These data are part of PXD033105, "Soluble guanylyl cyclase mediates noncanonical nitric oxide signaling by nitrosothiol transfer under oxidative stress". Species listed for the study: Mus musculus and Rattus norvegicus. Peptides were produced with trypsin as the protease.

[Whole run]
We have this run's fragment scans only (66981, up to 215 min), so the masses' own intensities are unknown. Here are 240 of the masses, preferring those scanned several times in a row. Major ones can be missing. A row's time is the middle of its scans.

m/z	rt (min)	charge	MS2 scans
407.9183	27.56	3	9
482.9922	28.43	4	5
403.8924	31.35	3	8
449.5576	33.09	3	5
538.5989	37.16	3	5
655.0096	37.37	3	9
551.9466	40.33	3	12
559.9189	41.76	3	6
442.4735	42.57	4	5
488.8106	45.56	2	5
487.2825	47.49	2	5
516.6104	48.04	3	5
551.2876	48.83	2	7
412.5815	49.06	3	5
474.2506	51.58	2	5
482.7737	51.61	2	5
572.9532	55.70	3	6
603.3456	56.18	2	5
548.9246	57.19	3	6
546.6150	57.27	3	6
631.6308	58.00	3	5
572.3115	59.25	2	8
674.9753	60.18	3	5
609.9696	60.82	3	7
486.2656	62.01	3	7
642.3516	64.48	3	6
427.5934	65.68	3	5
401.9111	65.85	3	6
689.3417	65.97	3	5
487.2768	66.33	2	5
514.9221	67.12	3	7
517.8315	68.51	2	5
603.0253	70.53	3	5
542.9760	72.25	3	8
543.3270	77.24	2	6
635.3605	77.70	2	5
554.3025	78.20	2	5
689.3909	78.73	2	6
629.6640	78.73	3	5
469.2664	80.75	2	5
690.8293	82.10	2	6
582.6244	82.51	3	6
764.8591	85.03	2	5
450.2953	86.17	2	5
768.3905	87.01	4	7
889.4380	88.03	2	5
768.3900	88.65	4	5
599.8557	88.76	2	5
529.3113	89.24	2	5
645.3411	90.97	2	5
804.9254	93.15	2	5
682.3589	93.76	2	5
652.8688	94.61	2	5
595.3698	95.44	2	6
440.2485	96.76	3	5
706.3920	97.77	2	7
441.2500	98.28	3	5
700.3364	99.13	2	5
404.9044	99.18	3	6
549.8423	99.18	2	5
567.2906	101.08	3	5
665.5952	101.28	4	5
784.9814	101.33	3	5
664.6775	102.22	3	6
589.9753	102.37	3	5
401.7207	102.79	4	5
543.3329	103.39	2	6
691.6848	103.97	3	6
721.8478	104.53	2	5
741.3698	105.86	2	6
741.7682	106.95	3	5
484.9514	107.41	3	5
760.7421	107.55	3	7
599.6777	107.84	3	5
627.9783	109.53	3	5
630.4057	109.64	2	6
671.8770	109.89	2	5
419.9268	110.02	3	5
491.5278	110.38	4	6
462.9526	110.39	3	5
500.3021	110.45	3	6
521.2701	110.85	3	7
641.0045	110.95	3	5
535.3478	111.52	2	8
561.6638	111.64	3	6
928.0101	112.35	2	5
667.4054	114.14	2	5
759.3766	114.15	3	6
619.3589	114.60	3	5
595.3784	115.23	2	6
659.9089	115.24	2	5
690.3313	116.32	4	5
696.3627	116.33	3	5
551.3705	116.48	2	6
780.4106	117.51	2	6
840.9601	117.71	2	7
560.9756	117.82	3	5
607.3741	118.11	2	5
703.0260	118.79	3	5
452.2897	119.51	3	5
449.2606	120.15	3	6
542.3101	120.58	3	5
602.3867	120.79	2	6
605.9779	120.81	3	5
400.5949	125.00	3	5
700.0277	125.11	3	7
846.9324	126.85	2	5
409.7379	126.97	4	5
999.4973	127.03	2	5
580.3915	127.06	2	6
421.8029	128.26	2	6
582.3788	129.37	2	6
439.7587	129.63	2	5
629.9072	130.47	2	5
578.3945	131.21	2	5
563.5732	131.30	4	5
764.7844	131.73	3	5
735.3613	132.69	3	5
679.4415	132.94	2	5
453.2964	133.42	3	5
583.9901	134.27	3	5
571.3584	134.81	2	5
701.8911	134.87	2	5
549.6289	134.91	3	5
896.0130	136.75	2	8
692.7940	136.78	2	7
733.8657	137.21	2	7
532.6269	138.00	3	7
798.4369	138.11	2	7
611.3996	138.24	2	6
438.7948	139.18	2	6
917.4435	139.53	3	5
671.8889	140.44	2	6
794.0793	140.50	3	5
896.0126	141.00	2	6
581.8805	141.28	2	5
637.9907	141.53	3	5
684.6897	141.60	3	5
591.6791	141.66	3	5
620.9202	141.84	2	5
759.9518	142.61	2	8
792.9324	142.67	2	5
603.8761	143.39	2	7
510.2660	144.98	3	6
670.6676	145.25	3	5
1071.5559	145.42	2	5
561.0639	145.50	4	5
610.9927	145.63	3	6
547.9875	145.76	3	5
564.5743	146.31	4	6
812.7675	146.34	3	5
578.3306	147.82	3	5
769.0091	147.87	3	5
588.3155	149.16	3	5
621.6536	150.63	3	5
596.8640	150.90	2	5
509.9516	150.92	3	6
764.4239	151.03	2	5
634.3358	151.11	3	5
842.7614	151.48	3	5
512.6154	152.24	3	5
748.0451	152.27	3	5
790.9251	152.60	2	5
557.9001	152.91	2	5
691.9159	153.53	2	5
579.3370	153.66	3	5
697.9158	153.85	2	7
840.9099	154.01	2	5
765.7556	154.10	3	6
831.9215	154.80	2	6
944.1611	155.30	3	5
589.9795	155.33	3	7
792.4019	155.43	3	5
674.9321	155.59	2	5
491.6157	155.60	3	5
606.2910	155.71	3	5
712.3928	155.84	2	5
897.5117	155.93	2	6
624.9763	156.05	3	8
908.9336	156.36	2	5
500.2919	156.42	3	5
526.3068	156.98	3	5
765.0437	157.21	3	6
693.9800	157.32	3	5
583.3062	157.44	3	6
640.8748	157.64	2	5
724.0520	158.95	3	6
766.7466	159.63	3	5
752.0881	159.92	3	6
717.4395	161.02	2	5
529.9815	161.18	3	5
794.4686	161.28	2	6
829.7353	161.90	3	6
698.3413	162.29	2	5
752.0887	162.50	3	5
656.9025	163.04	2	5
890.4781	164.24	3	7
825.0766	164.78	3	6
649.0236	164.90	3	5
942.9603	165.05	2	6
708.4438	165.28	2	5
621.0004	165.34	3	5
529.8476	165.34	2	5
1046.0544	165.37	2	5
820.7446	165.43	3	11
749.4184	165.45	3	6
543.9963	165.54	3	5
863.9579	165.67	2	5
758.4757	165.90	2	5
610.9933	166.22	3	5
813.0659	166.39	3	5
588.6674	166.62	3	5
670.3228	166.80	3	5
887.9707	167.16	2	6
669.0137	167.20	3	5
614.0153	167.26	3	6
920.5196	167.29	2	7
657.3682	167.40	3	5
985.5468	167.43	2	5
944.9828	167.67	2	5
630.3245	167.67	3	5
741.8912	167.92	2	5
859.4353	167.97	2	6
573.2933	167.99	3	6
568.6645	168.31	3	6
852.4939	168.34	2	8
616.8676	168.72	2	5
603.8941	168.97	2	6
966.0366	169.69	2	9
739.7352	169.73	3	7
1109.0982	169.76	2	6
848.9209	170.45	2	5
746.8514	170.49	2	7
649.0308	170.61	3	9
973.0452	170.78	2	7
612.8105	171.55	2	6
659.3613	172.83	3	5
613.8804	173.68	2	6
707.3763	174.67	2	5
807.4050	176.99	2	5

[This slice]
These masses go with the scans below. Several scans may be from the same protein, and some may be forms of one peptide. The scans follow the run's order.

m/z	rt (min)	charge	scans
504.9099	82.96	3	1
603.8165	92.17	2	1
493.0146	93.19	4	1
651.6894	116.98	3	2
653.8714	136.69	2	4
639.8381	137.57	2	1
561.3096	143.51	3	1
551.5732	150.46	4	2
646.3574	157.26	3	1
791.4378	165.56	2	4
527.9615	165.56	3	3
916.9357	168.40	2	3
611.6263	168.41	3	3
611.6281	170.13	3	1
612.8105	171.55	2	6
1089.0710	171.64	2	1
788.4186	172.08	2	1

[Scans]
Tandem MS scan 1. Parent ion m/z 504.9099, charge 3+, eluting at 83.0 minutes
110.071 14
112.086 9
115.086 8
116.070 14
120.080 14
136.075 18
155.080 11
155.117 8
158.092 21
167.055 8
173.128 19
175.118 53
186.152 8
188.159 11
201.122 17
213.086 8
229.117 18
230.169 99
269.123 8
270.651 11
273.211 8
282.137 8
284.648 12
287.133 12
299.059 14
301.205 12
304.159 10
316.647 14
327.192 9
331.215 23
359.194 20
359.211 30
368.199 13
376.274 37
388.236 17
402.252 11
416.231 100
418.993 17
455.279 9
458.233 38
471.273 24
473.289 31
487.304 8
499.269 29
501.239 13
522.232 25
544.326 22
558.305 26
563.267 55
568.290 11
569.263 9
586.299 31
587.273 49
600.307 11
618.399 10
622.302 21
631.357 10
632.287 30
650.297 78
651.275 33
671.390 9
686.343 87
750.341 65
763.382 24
What each peak is:
175.118 y1
304.159 y2
522.232 y4
651.275 y5
750.341 y6
359.211 b1
416.231 b2
563.267 b3
650.297 b4
763.382 b5
158.092 y1-NH3
287.133 y2-NH3
458.233 y4-CH4SO
587.273 y5-CH4SO
686.343 y6-CH4SO
499.269 b3-CH4SO
586.299 b4-CH4SO
632.287 b4-H2O
331.215 a1
388.236 a2
622.302 a4
112.086 immonium R-NH3
230.169 cleaved tag
Candidate peptides:
1. [TMT6plex]-EGM[Oxidation]SIVEAM[Oxidation]ER (prob. 99%)
Source protein: Peptidyl-prolyl cis-trans isomerase A (Ppia, P10111, Rattus norvegicus)

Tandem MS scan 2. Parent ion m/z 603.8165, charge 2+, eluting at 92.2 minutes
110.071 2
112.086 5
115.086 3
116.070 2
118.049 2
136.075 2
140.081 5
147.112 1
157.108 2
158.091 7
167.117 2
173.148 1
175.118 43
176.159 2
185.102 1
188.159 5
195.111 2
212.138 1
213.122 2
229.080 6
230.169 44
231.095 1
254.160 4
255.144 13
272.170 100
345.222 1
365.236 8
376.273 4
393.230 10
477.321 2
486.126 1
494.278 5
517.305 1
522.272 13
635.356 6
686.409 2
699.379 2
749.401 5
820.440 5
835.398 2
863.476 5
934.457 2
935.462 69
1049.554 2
What each peak is:
175.118 y1
272.170 y2
393.230 b1
522.272 b2
635.356 b3
749.401 b4
820.440 b5
935.462 b6
157.108 y1-H2O
158.091 y1-NH3
254.160 y2-H2O
255.144 y2-NH3
365.236 a1
494.278 a2
112.086 immonium R-NH3
136.075 immonium Y
230.169 cleaved tag
Candidate peptides:
1. [TMT6plex]-YEINADPR (prob. 99%)
Source protein: Trophoblast glycoprotein (Tpbg, Q5PQV5, Rattus norvegicus)

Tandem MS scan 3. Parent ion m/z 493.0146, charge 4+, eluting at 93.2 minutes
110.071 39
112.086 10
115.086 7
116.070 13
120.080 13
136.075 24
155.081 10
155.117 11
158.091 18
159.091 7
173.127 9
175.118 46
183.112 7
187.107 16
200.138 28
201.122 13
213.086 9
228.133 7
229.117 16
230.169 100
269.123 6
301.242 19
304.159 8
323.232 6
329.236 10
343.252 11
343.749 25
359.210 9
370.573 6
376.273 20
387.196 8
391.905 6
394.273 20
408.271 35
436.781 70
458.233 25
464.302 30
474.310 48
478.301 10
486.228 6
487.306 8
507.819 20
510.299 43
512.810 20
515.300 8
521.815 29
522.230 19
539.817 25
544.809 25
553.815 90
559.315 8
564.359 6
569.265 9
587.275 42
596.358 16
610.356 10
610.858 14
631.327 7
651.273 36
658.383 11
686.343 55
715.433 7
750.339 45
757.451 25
Compared with scan 1, this peptide measures about 456.32 Da heavier. Recurring here: that scan's y1, y2, y4, y5 and y6.
What each peak is:
175.118 y1
304.159 y2
522.230 y4
651.273 y5
750.339 y6
329.236 b1
343.749 b2++
408.271 b3++
436.781 b4++
510.299 b5++
553.815 b6++
610.356 b7++
158.091 y1-NH3
387.196 y3-CH4SO
458.233 y4-CH4SO
587.275 y5-CH4SO
686.343 y6-CH4SO
544.809 b6-H2O++
301.242 a1
112.086 immonium R-NH3
230.169 cleaved tag
610.858 b7++ 13C
Candidate peptides:
1. [TMT6plex]-VK[TMT6plex]EGM[Oxidation]SIVEAM[Oxidation]ER (prob. 99%)
Source protein: Peptidyl-prolyl cis-trans isomerase A (Ppia, P10111, Rattus norvegicus)

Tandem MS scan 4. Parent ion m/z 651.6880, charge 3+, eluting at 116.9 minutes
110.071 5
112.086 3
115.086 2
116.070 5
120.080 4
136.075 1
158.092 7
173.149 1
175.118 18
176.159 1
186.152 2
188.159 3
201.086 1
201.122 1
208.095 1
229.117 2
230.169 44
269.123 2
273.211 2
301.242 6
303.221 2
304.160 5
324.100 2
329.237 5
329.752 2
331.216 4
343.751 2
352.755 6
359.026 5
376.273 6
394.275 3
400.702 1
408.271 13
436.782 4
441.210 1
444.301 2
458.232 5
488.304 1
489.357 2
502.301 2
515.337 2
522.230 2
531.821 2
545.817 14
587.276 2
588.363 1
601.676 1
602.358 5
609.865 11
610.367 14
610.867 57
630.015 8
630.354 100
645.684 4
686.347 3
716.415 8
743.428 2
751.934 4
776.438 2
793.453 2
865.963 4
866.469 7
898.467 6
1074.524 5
Relative to scan 3, this peptide measures about 15.99 Da lighter. Recurring here: scan 3's b1, b2++, b3++, b4++, y1, y2 and y4. Moved by the same mass, divided by the ion's charge: that scan's b5++ to 502.301, b6++ to 545.817, b7++ to 602.358.
What each peak is:
175.118 y1
304.160 y2
522.230 y4
329.237 b1
343.751 b2++
408.271 b3++
436.782 b4++
502.301 b5++
545.817 b6++
602.358 b7++
716.415 b9++
751.934 b10++
158.092 y1-NH3
458.232 y4-CH4SO
587.276 y5-CH4SO
686.347 y6-CH4SO
1074.524 y10-CH4SO
301.242 a1
630.354 precursor-CH4SO+++
645.684 precursor-H2O+++
112.086 immonium R-NH3
230.169 cleaved tag
Candidate peptides:
1. [TMT6plex]-VK[TMT6plex]EGMSIVEAM[Oxidation]ER (prob. 99%)
Source protein: Peptidyl-prolyl cis-trans isomerase A (Ppia, P10111, Rattus norvegicus)

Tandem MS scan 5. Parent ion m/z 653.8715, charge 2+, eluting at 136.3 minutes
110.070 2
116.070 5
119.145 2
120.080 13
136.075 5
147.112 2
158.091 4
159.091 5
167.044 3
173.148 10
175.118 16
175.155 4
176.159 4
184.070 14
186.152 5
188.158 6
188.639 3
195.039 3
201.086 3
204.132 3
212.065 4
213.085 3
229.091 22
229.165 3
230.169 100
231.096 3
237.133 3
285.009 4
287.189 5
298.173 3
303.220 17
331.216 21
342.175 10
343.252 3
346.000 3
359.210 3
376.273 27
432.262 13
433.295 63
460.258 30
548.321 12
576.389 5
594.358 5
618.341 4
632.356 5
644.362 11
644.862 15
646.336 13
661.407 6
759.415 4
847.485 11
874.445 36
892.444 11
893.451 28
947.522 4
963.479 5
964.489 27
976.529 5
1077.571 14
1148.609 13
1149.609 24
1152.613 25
What each peak is:
376.273 y1
433.295 y2
548.321 y3
661.407 y4
847.485 y5
976.529 y6
331.216 b1
460.258 b2
646.336 b3
759.415 b4
874.445 b5
303.220 a1
432.262 a2
618.341 a3
644.862 precursor-H2O++
159.091 immonium W
230.169 cleaved tag
Candidate peptides:
1. [TMT6plex]-TEWLDGK[TMT6plex] (prob. 99%)
Source protein: Peptidyl-prolyl cis-trans isomerase A (Ppia, P10111, Rattus norvegicus)

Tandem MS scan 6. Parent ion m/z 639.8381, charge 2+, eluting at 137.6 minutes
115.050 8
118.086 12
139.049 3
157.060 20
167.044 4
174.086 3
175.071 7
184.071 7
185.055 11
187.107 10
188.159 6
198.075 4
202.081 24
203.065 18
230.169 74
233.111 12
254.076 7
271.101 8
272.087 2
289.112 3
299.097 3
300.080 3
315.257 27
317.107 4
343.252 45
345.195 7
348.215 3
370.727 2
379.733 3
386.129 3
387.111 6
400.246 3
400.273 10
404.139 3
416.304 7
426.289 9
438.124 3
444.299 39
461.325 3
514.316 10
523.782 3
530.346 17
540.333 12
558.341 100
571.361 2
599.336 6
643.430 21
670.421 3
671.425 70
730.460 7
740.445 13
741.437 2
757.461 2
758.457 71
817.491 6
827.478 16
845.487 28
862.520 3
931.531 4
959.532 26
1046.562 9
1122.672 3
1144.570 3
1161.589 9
What each peak is:
118.086 y1
233.111 y2
343.252 b1
444.299 b2
558.341 b3
671.425 b4
758.457 b5
845.487 b6
959.532 b7
1046.562 b8
1161.589 b9
426.289 b2-H2O
540.333 b3-H2O
740.445 b5-H2O
741.437 b5-NH3
827.478 b6-H2O
1144.570 b9-NH3
315.257 a1
416.304 a2
530.346 a3
643.430 a4
730.460 a5
817.491 a6
931.531 a7
157.060 int SS-H2O
174.086 int SN-CO
175.071 int SS
184.071 int SN-H2O
185.055 int SD-H2O
202.081 int SN
203.065 int SD
271.101 int SSN-H2O
289.112 int SSN
299.097 int NSD-H2O
317.107 int NSD
404.139 int SNSD
230.169 cleaved tag
Candidate peptides:
1. [TMT6plex]-LTNLSSNSDV (prob. 99%)
Source protein: Trophoblast glycoprotein (Tpbg, Q5PQV5, Rattus norvegicus)

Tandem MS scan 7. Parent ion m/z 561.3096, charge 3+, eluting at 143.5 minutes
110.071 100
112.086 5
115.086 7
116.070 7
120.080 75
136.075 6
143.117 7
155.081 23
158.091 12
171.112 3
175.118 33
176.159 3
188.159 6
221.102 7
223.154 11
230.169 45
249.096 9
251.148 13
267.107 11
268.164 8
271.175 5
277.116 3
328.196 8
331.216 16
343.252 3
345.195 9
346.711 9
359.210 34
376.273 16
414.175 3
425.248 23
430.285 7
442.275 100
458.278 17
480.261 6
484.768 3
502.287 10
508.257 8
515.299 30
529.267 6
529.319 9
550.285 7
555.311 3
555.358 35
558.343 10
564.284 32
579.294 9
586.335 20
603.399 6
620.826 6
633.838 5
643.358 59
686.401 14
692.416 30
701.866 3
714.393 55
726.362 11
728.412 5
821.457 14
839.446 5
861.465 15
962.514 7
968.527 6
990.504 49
What each peak is:
175.118 y1
442.275 y4
555.358 y5
692.416 y6
346.711 y6++
821.457 y7
968.527 y8
484.768 y8++
359.210 b1
458.278 b2
515.299 b3
586.335 b4
643.358 b5
714.393 b6
861.465 b7
990.504 b8
564.284 b9++
620.826 b10++
158.091 y1-NH3
271.175 y2-NH3
328.196 y3-NH3
425.248 y4-NH3
331.216 a1
430.285 a2
558.343 a4
686.401 a6
962.514 a8
143.117 int GL-CO
155.081 int PG
171.112 int GL
223.154 int HL-CO
249.096 int EH-H2O
251.148 int HL
267.107 int EH
268.164 int LPG
277.116 int FE
414.175 int FEH
110.071 immonium H
112.086 immonium R-NH3
120.080 immonium F
230.169 cleaved tag
Candidate peptides:
1. [TMT6plex]-EVGAGAFEHLPGLR (prob. 99%)
Source protein: Trophoblast glycoprotein (Tpbg, Q5PQV5, Rattus norvegicus)
Apparently also in the isolation window: [TMT6plex]-DYAFIHFDERDGAVK[TMT6plex] (4+, m/z 561.05): y1 376.273, b2 508.257, b3 579.294, y4 603.399, b4 726.362, b5 839.446

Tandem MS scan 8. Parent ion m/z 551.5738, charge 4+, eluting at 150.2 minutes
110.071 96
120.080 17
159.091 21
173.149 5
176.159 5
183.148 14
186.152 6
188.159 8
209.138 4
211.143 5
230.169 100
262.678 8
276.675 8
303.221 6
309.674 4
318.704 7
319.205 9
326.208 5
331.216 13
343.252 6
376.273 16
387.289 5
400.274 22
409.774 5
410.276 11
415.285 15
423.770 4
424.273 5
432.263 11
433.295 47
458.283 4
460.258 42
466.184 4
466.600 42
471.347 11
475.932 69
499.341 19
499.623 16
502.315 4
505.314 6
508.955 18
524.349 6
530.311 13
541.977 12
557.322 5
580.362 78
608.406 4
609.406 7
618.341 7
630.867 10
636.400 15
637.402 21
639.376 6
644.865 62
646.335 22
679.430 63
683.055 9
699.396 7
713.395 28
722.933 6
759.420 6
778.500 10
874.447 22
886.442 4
Against scan 5, this peptide measures about 896.54 Da heavier. Recurring here: that scan's b1, b2, b3, b4, b5, y1 and y2.
What each peak is:
376.273 y1
433.295 y2
580.362 y3
679.430 y4
778.500 y5
458.283 y6++
722.933 y9++
331.216 b1
460.258 b2
646.335 b3
759.420 b4
874.447 b5
644.865 b7++
713.395 b8++
475.932 b8+++
508.955 b9+++
541.977 b10+++
415.285 y2-H2O
303.221 a1
432.263 a2
618.341 a3
530.311 int DGK[TMT6plex]
110.071 immonium H
120.080 immonium F
159.091 immonium W
230.169 cleaved tag
Candidate peptides:
1. [TMT6plex]-TEWLDGK[TMT6plex]HVVFGK[TMT6plex] (prob. 99%)
Source protein: Peptidyl-prolyl cis-trans isomerase A (Ppia, P10111, Rattus norvegicus)

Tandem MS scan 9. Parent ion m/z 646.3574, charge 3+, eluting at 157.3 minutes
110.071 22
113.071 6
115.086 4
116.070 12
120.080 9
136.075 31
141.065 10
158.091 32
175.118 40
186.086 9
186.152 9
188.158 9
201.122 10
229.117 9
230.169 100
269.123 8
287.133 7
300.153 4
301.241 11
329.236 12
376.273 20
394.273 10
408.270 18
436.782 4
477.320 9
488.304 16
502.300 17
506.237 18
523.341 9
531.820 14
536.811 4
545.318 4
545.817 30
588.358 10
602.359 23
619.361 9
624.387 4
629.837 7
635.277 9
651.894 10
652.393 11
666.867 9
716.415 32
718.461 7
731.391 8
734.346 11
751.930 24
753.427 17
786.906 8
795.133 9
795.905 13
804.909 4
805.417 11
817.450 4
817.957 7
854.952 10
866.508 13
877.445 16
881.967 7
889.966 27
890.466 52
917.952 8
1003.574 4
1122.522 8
Compared with scan 4, the neutral mass is about 15.99 Da lighter. Recurring here: scan 4's b3++, b4++, b5++, b6++, b7++, b9++, b10++ and y1. Shifted by that mass: that scan's y4 to 506.237.
What each peak is:
175.118 y1
506.237 y4
635.277 y5
734.346 y6
1122.522 y10
804.909 y12++
329.236 b1
408.270 b3++
436.782 b4++
502.300 b5++
545.817 b6++
602.359 b7++
651.894 b8++
716.415 b9++
751.930 b10++
817.450 b11++
881.967 b12++
158.091 y1-NH3
287.133 y2-NH3
795.905 y12-H2O++
536.811 b6-H2O++
301.241 a1
300.153 int VEA
230.169 cleaved tag
652.393 b8++ 13C
817.957 b11++ 13C
Candidate peptides:
1. [TMT6plex]-VK[TMT6plex]EGMSIVEAMER (prob. 99%)
Source protein: Peptidyl-prolyl cis-trans isomerase A (Ppia, P10111, Rattus norvegicus)

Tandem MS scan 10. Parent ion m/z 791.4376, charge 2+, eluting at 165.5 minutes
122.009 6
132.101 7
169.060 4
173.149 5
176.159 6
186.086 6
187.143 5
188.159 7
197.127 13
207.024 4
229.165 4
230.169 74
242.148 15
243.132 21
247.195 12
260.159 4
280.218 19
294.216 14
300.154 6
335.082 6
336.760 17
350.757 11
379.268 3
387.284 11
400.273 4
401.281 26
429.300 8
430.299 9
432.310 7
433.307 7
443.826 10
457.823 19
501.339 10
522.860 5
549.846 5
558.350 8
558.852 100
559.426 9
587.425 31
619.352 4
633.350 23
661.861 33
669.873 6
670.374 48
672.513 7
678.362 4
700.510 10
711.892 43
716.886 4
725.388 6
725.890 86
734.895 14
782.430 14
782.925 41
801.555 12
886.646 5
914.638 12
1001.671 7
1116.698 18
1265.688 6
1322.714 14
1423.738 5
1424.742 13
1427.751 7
What each peak is:
132.101 y1
260.159 y2
587.425 b1
700.510 b2
801.555 b3
914.638 b4
1001.671 b5
501.339 b5++
1116.698 b6
558.852 b6++
1265.688 b7
633.350 b7++
1322.714 b8
661.861 b8++
725.890 b9++
242.148 y2-H2O
243.132 y2-NH3
300.154 y3-NH3
549.846 b6-H2O++
716.886 b9-H2O++
559.426 a1
672.513 a2
886.646 a4
782.430 precursor-H2O++
782.925 precursor-NH3++
186.086 int GQ
207.024 int C[Methylthio]G
335.082 int C[Methylthio]GQ
230.169 cleaved tag
Candidate peptides:
1. [TMT6plex]-K[TMT6plex]ITISDC[Methylthio]GQL (prob. 99%)
Source protein: Peptidyl-prolyl cis-trans isomerase A (Ppia, P10111, Rattus norvegicus)

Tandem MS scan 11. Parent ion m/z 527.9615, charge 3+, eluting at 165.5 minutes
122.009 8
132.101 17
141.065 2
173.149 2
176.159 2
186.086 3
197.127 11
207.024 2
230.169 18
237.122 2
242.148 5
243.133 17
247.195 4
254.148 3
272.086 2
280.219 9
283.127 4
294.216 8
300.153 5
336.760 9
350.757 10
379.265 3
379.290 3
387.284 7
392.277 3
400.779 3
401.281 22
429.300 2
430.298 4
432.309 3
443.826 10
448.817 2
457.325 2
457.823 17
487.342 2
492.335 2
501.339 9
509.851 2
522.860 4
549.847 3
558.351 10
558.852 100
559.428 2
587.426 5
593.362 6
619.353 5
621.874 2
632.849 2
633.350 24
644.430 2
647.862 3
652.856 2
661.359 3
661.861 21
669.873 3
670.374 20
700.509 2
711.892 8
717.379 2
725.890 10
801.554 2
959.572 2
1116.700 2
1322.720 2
Same neutral mass as scan 10, in a different charge state and at about the same time. Shared peaks include that scan's b5++, b6, b6++, b7++, b8, b8++, b9++ and y1.
What each peak is:
132.101 y1
587.426 b1
294.216 b1++
700.509 b2
350.757 b2++
801.554 b3
401.281 b3++
457.823 b4++
501.339 b5++
1116.700 b6
558.852 b6++
633.350 b7++
1322.720 b8
661.861 b8++
725.890 b9++
242.148 y2-H2O
243.133 y2-NH3
300.153 y3-NH3
392.277 b3-H2O++
448.817 b4-H2O++
492.335 b5-H2O++
549.847 b6-H2O++
652.856 b8-H2O++
717.379 b9-NH3++
559.428 a1
186.086 int GQ
207.024 int C[Methylthio]G
230.169 cleaved tag
Candidate peptides:
1. [TMT6plex]-K[TMT6plex]ITISDC[Methylthio]GQL (prob. 99%)
Source protein: Peptidyl-prolyl cis-trans isomerase A (Ppia, P10111, Rattus norvegicus)

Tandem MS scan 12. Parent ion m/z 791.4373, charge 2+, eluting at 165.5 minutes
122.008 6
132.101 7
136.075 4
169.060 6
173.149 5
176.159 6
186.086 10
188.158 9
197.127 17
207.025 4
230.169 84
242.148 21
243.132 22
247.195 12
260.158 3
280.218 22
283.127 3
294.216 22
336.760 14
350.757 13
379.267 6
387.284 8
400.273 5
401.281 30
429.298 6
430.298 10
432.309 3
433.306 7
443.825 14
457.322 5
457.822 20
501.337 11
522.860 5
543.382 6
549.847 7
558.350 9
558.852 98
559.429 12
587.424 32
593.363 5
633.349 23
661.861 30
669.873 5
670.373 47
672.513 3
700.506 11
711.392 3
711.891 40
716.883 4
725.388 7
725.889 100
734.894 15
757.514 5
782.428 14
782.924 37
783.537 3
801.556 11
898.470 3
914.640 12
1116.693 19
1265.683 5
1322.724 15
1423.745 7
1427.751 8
The same precursor as scan 10 and at about the same time. The peaks in common include that scan's b6++, b7, b7++, b8, b8++, b9++, y1 and y2.
What each peak is:
132.101 y1
260.158 y2
587.424 b1
700.506 b2
801.556 b3
914.640 b4
501.337 b5++
1116.693 b6
558.852 b6++
1265.683 b7
633.349 b7++
1322.724 b8
661.861 b8++
725.889 b9++
242.148 y2-H2O
243.132 y2-NH3
783.537 b3-H2O
549.847 b6-H2O++
716.883 b9-H2O++
559.429 a1
672.513 a2
782.428 precursor-H2O++
782.924 precursor-NH3++
186.086 int GQ
207.025 int C[Methylthio]G
230.169 cleaved tag
Candidate peptides:
1. [TMT6plex]-K[TMT6plex]ITISDC[Methylthio]GQL (prob. 99%)
Source protein: Peptidyl-prolyl cis-trans isomerase A (Ppia, P10111, Rattus norvegicus)

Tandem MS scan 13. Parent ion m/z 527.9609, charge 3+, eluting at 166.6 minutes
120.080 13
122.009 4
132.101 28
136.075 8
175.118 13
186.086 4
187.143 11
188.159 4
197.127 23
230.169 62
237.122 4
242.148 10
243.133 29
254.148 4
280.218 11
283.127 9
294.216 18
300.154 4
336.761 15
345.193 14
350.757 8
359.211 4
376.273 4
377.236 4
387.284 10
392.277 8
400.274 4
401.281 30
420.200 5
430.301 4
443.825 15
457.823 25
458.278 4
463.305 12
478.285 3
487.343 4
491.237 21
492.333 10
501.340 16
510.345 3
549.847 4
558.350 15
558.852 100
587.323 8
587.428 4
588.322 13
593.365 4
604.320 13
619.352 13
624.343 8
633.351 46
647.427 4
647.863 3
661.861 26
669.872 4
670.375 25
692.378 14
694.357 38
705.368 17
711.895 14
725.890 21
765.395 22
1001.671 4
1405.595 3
Same neutral mass as scan 10, in a different charge state. Recurring here: that scan's b1, b5, b5++, b6++, b7++, b8++, b9++ and y1.
What each peak is:
132.101 y1
587.428 b1
294.216 b1++
350.757 b2++
401.281 b3++
457.823 b4++
1001.671 b5
501.340 b5++
558.852 b6++
633.351 b7++
661.861 b8++
725.890 b9++
242.148 y2-H2O
243.133 y2-NH3
300.154 y3-NH3
392.277 b3-H2O++
492.333 b5-H2O++
549.847 b6-H2O++
624.343 b7-H2O++
186.086 int GQ
230.169 cleaved tag
Candidate peptides:
1. [TMT6plex]-K[TMT6plex]ITISDC[Methylthio]GQL (prob. 99%)
Source protein: Peptidyl-prolyl cis-trans isomerase A (Ppia, P10111, Rattus norvegicus)

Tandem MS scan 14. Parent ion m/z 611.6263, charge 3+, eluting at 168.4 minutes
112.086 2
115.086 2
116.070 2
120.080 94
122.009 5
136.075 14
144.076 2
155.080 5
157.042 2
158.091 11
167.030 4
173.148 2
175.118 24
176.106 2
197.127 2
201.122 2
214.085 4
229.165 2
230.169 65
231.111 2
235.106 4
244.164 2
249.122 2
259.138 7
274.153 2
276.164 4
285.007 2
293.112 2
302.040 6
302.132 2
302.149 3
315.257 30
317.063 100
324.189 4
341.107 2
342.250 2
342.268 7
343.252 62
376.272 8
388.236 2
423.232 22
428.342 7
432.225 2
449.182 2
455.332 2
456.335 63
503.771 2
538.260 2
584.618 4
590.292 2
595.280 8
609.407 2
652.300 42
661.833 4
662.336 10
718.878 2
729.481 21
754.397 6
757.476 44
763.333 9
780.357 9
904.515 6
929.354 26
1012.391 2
What each peak is:
175.118 y1
276.164 y2
423.232 y3
538.260 y4
595.280 y5
652.300 y6
780.357 y7
929.354 y8
343.252 b1
456.335 b2
757.476 b5
904.515 b6
158.091 y1-NH3
259.138 y2-NH3
763.333 y7-NH3
1012.391 y9-CH4SO
315.257 a1
428.342 a2
729.481 a5
590.292 precursor-CH4SO+++
155.080 int PG
231.111 int FT-H2O
249.122 int FT
302.149 int PGF
449.182 int PGFM[Oxidation]
112.086 immonium R-NH3
120.080 immonium F
230.169 cleaved tag
Candidate peptides:
1. [TMT6plex]-IIPGFM[Oxidation]C[Methylthio]QGGDFTR (prob. 99%)
Source protein: Peptidyl-prolyl cis-trans isomerase A (Ppia, P10111, Rattus norvegicus)

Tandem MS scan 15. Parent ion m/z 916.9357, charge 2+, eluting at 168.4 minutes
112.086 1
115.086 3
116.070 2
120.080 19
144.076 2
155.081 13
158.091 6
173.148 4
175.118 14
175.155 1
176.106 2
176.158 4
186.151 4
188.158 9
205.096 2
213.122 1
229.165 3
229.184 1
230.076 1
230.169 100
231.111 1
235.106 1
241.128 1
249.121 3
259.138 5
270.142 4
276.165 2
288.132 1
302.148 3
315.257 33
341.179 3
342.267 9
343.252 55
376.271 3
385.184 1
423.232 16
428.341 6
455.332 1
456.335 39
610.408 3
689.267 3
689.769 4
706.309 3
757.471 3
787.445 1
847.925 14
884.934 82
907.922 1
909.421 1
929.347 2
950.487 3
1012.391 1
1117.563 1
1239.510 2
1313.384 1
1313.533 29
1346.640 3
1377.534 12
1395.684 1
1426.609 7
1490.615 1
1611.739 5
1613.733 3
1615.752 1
The same neutral mass as scan 14, at another charge and at about the same time. The peaks in common include that scan's b1, b2, b5, y1, y2, y3 and y8.
What each peak is:
175.118 y1
276.165 y2
423.232 y3
929.347 y8
1377.534 y12
689.267 y12++
1490.615 y13
343.252 b1
456.335 b2
610.408 b4
757.471 b5
158.091 y1-NH3
259.138 y2-NH3
1012.391 y9-CH4SO
1313.533 y12-CH4SO
1426.609 y13-CH4SO
1117.563 b8-CH4SO
1346.640 b11-CH4SO
315.257 a1
428.341 a2
884.934 precursor-CH4SO++
907.922 precursor-H2O++
230.076 int GGD
302.148 int PGF
112.086 immonium R-NH3
120.080 immonium F
230.169 cleaved tag
689.769 y12++ 13C
Candidate peptides:
1. [TMT6plex]-IIPGFM[Oxidation]C[Methylthio]QGGDFTR (prob. 99%)
Source protein: Peptidyl-prolyl cis-trans isomerase A (Ppia, P10111, Rattus norvegicus)

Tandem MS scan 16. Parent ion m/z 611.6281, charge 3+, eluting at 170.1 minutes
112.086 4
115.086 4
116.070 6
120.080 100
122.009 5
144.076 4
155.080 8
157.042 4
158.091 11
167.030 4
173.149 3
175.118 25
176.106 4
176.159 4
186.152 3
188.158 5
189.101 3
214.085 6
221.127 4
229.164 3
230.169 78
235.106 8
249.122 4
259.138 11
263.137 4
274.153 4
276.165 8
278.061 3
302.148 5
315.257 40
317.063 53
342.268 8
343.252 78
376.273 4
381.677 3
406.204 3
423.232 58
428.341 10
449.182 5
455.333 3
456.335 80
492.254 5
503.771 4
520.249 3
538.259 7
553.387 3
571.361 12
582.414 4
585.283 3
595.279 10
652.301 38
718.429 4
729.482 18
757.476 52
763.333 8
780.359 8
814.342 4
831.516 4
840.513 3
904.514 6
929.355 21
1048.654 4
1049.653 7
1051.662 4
The same precursor as scan 14, but 2 min later. Shared peaks include that scan's y1, y2, y3, y4, y5, y6, y7 and y8.
What each peak is:
175.118 y1
276.165 y2
423.232 y3
538.259 y4
595.279 y5
652.301 y6
780.359 y7
929.355 y8
343.252 b1
456.335 b2
553.387 b3
757.476 b5
904.514 b6
158.091 y1-NH3
259.138 y2-NH3
406.204 y3-NH3
520.249 y4-H2O
763.333 y7-NH3
381.677 y7-H2O++
840.513 b6-CH4SO
315.257 a1
428.341 a2
729.482 a5
155.080 int PG
221.127 int FT-CO
249.122 int FT
278.061 int C[Methylthio]Q
302.148 int PGF
449.182 int PGFM[Oxidation]
112.086 immonium R-NH3
120.080 immonium F
230.169 cleaved tag
Candidate peptides:
1. [TMT6plex]-IIPGFM[Oxidation]C[Methylthio]QGGDFTR (prob. 99%)
Source protein: Peptidyl-prolyl cis-trans isomerase A (Ppia, P10111, Rattus norvegicus)

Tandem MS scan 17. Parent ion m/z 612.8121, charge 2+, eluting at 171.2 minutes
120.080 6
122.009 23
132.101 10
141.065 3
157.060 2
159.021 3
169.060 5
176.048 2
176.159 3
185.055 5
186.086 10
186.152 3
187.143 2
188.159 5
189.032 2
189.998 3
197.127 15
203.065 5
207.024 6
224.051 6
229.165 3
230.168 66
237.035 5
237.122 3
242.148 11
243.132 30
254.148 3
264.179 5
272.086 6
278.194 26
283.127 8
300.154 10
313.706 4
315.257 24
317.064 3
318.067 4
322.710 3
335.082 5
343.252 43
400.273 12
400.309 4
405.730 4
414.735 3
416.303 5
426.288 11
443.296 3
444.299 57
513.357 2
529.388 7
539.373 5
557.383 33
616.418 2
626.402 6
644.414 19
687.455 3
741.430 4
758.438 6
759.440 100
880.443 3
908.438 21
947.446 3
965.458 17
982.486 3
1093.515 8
Against scan 12, the neutral mass is about 357.25 Da lighter. The peaks in common include scan 12's y1. Moved by the same mass: that scan's b2 to 343.252 (b1 here), b3 to 444.299 (b2 here), b4 to 557.383 (b3 here), b6 to 759.440 (b5 here), b7 to 908.438 (b6 here).
What each peak is:
132.101 y1
343.252 b1
444.299 b2
557.383 b3
644.414 b4
759.440 b5
908.438 b6
965.458 b7
1093.515 b8
242.148 y2-H2O
243.132 y2-NH3
300.154 y3-NH3
426.288 b2-H2O
539.373 b3-H2O
626.402 b4-H2O
741.430 b5-H2O
947.446 b7-H2O
315.257 a1
416.303 a2
529.388 a3
616.418 a4
880.443 a6
185.055 int SD-H2O
186.086 int GQ
203.065 int SD
207.024 int C[Methylthio]G
335.082 int C[Methylthio]GQ
230.168 cleaved tag
Candidate peptides:
1. [TMT6plex]-ITISDC[Methylthio]GQL (prob. 99%)
Source protein: Peptidyl-prolyl cis-trans isomerase A (Ppia, P10111, Rattus norvegicus)

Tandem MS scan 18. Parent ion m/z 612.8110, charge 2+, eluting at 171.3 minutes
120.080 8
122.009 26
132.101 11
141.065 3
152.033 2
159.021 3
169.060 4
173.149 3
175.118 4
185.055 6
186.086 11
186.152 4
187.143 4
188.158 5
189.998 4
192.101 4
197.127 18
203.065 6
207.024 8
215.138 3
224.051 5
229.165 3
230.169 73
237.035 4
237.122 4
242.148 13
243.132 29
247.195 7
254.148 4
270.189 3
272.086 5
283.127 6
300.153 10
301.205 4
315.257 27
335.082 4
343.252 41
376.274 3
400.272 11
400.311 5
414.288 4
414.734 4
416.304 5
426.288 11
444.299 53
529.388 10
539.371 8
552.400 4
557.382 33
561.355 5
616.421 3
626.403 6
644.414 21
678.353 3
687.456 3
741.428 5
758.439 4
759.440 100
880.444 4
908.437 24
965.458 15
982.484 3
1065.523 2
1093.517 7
Same precursor as scan 17 and at about the same time. Recurring here: scan 17's b2, b3, b4, b5, b6, b7, b8 and y1.
What each peak is:
132.101 y1
343.252 b1
444.299 b2
557.382 b3
644.414 b4
759.440 b5
908.437 b6
965.458 b7
1093.517 b8
242.148 y2-H2O
243.132 y2-NH3
300.153 y3-NH3
426.288 b2-H2O
539.371 b3-H2O
626.403 b4-H2O
741.428 b5-H2O
315.257 a1
416.304 a2
529.388 a3
616.421 a4
880.444 a6
1065.523 a8
185.055 int SD-H2O
186.086 int GQ
187.143 int TI-CO
197.127 int TI-H2O
203.065 int SD
207.024 int C[Methylthio]G
215.138 int TI
335.082 int C[Methylthio]GQ
230.169 cleaved tag
Candidate peptides:
1. [TMT6plex]-ITISDC[Methylthio]GQL (prob. 99%)
Source protein: Peptidyl-prolyl cis-trans isomerase A (Ppia, P10111, Rattus norvegicus)

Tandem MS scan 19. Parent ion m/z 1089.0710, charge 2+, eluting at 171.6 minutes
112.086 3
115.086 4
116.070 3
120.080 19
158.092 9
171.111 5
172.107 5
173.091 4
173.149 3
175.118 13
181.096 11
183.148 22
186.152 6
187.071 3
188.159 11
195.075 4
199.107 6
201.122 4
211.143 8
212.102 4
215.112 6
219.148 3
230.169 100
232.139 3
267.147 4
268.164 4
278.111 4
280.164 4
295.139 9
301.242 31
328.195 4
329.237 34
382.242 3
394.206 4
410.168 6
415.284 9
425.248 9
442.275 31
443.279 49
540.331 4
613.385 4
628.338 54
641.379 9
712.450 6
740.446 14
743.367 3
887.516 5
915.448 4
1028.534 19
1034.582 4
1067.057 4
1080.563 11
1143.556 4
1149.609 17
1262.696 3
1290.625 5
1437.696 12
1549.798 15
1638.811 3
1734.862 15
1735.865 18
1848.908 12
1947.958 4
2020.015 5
What each peak is:
175.118 y1
232.139 y2
442.275 y4
628.338 y6
743.367 y7
915.448 y9
1028.534 y10
1143.556 y11
1290.625 y12
1437.696 y13
1734.862 y16
1848.908 y17
329.237 b1
443.279 b2
540.331 b3
641.379 b4
740.446 b5
887.516 b6
1034.582 b7
1149.609 b8
1262.696 b9
1549.798 b12
1735.865 b14
158.092 y1-NH3
215.112 y2-NH3
328.195 y3-NH3
425.248 y4-NH3
301.242 a1
415.284 a2
613.385 a4
712.450 a5
1080.563 precursor-NH3++
171.111 int LG
173.091 int TA
181.096 int PT-H2O
183.148 int PL-CO
187.071 int AD
199.107 int PT
201.122 int TV
211.143 int PL
212.102 int NP
268.164 int PLG
410.168 int FFD
112.086 immonium R-NH3
120.080 immonium F
230.169 cleaved tag
Candidate peptides:
1. [TMT6plex]-VNPTVFFDITADGEPLGR (prob. 99%)
Source protein: Peptidyl-prolyl cis-trans isomerase A (Ppia, P10111, Rattus norvegicus)

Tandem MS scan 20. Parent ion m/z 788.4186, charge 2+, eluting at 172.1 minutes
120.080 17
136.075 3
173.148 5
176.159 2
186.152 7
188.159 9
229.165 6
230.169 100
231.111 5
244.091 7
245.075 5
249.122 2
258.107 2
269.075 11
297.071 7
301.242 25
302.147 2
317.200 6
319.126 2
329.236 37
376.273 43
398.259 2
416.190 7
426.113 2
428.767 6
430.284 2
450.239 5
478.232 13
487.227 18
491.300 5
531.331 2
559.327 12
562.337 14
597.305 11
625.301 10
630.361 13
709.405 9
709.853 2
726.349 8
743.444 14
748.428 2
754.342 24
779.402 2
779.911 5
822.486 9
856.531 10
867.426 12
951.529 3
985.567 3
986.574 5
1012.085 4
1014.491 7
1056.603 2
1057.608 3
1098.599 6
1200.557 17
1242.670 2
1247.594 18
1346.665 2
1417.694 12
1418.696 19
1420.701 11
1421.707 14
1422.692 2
What each peak is:
376.273 y1
491.300 y2
562.337 y3
709.405 y4
822.486 y5
951.529 y6
1098.599 y7
1247.594 y8
329.236 b1
478.232 b2
625.301 b3
754.342 b4
867.426 b5
1014.491 b6
1200.557 b8
301.242 a1
450.239 a2
597.305 a3
726.349 a4
269.075 int C[Methylthio]F-CO
297.071 int C[Methylthio]F
426.113 int C[Methylthio]FE
120.080 immonium F
230.169 cleaved tag
Candidate peptides:
1. [TMT6plex]-VC[Methylthio]FELFADK[TMT6plex] (prob. 99%)
Source protein: Peptidyl-prolyl cis-trans isomerase A (Ppia, P10111, Rattus norvegicus)

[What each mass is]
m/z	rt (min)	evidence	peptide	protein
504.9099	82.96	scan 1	[TMT6plex]-EGM[Oxidation]SIVEAM[Oxidation]ER	Ppia
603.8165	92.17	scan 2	[TMT6plex]-YEINADPR	Tpbg
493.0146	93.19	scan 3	[TMT6plex]-VK[TMT6plex]EGM[Oxidation]SIVEAM[Oxidation]ER	Ppia
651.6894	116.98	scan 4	[TMT6plex]-VK[TMT6plex]EGMSIVEAM[Oxidation]ER	Ppia
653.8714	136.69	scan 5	[TMT6plex]-TEWLDGK[TMT6plex]	Ppia
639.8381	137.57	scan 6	[TMT6plex]-LTNLSSNSDV	Tpbg
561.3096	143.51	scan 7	[TMT6plex]-EVGAGAFEHLPGLR	Tpbg
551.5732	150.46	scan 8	[TMT6plex]-TEWLDGK[TMT6plex]HVVFGK[TMT6plex]	Ppia
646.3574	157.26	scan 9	[TMT6plex]-VK[TMT6plex]EGMSIVEAMER	Ppia
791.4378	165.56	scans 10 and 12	[TMT6plex]-K[TMT6plex]ITISDC[Methylthio]GQL	Ppia
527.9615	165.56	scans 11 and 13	[TMT6plex]-K[TMT6plex]ITISDC[Methylthio]GQL	Ppia
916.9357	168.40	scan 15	[TMT6plex]-IIPGFM[Oxidation]C[Methylthio]QGGDFTR	Ppia
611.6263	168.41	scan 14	[TMT6plex]-IIPGFM[Oxidation]C[Methylthio]QGGDFTR	Ppia
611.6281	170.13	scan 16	[TMT6plex]-IIPGFM[Oxidation]C[Methylthio]QGGDFTR	Ppia
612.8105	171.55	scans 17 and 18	[TMT6plex]-ITISDC[Methylthio]GQL	Ppia
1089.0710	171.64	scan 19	[TMT6plex]-VNPTVFFDITADGEPLGR	Ppia
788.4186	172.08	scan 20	[TMT6plex]-VC[Methylthio]FELFADK[TMT6plex]	Ppia

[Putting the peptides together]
- Scans 1, 3, 4, 5, 8, 9, 10, 11, 12, 13, 14, 15, 16, 17, 18, 19 and 20: 9 peptides of Peptidyl-prolyl cis-trans isomerase A (Ppia, P10111, Rattus norvegicus). These scans cover residues 2-28, 56-69, 119-144 and 155-164 of its 164 residues.
- Scans 2, 6 and 7: 3 peptides of Trophoblast glycoprotein (Tpbg, Q5PQV5, Rattus norvegicus). These scans cover residues 132-145 and 409-426 of its 426 residues.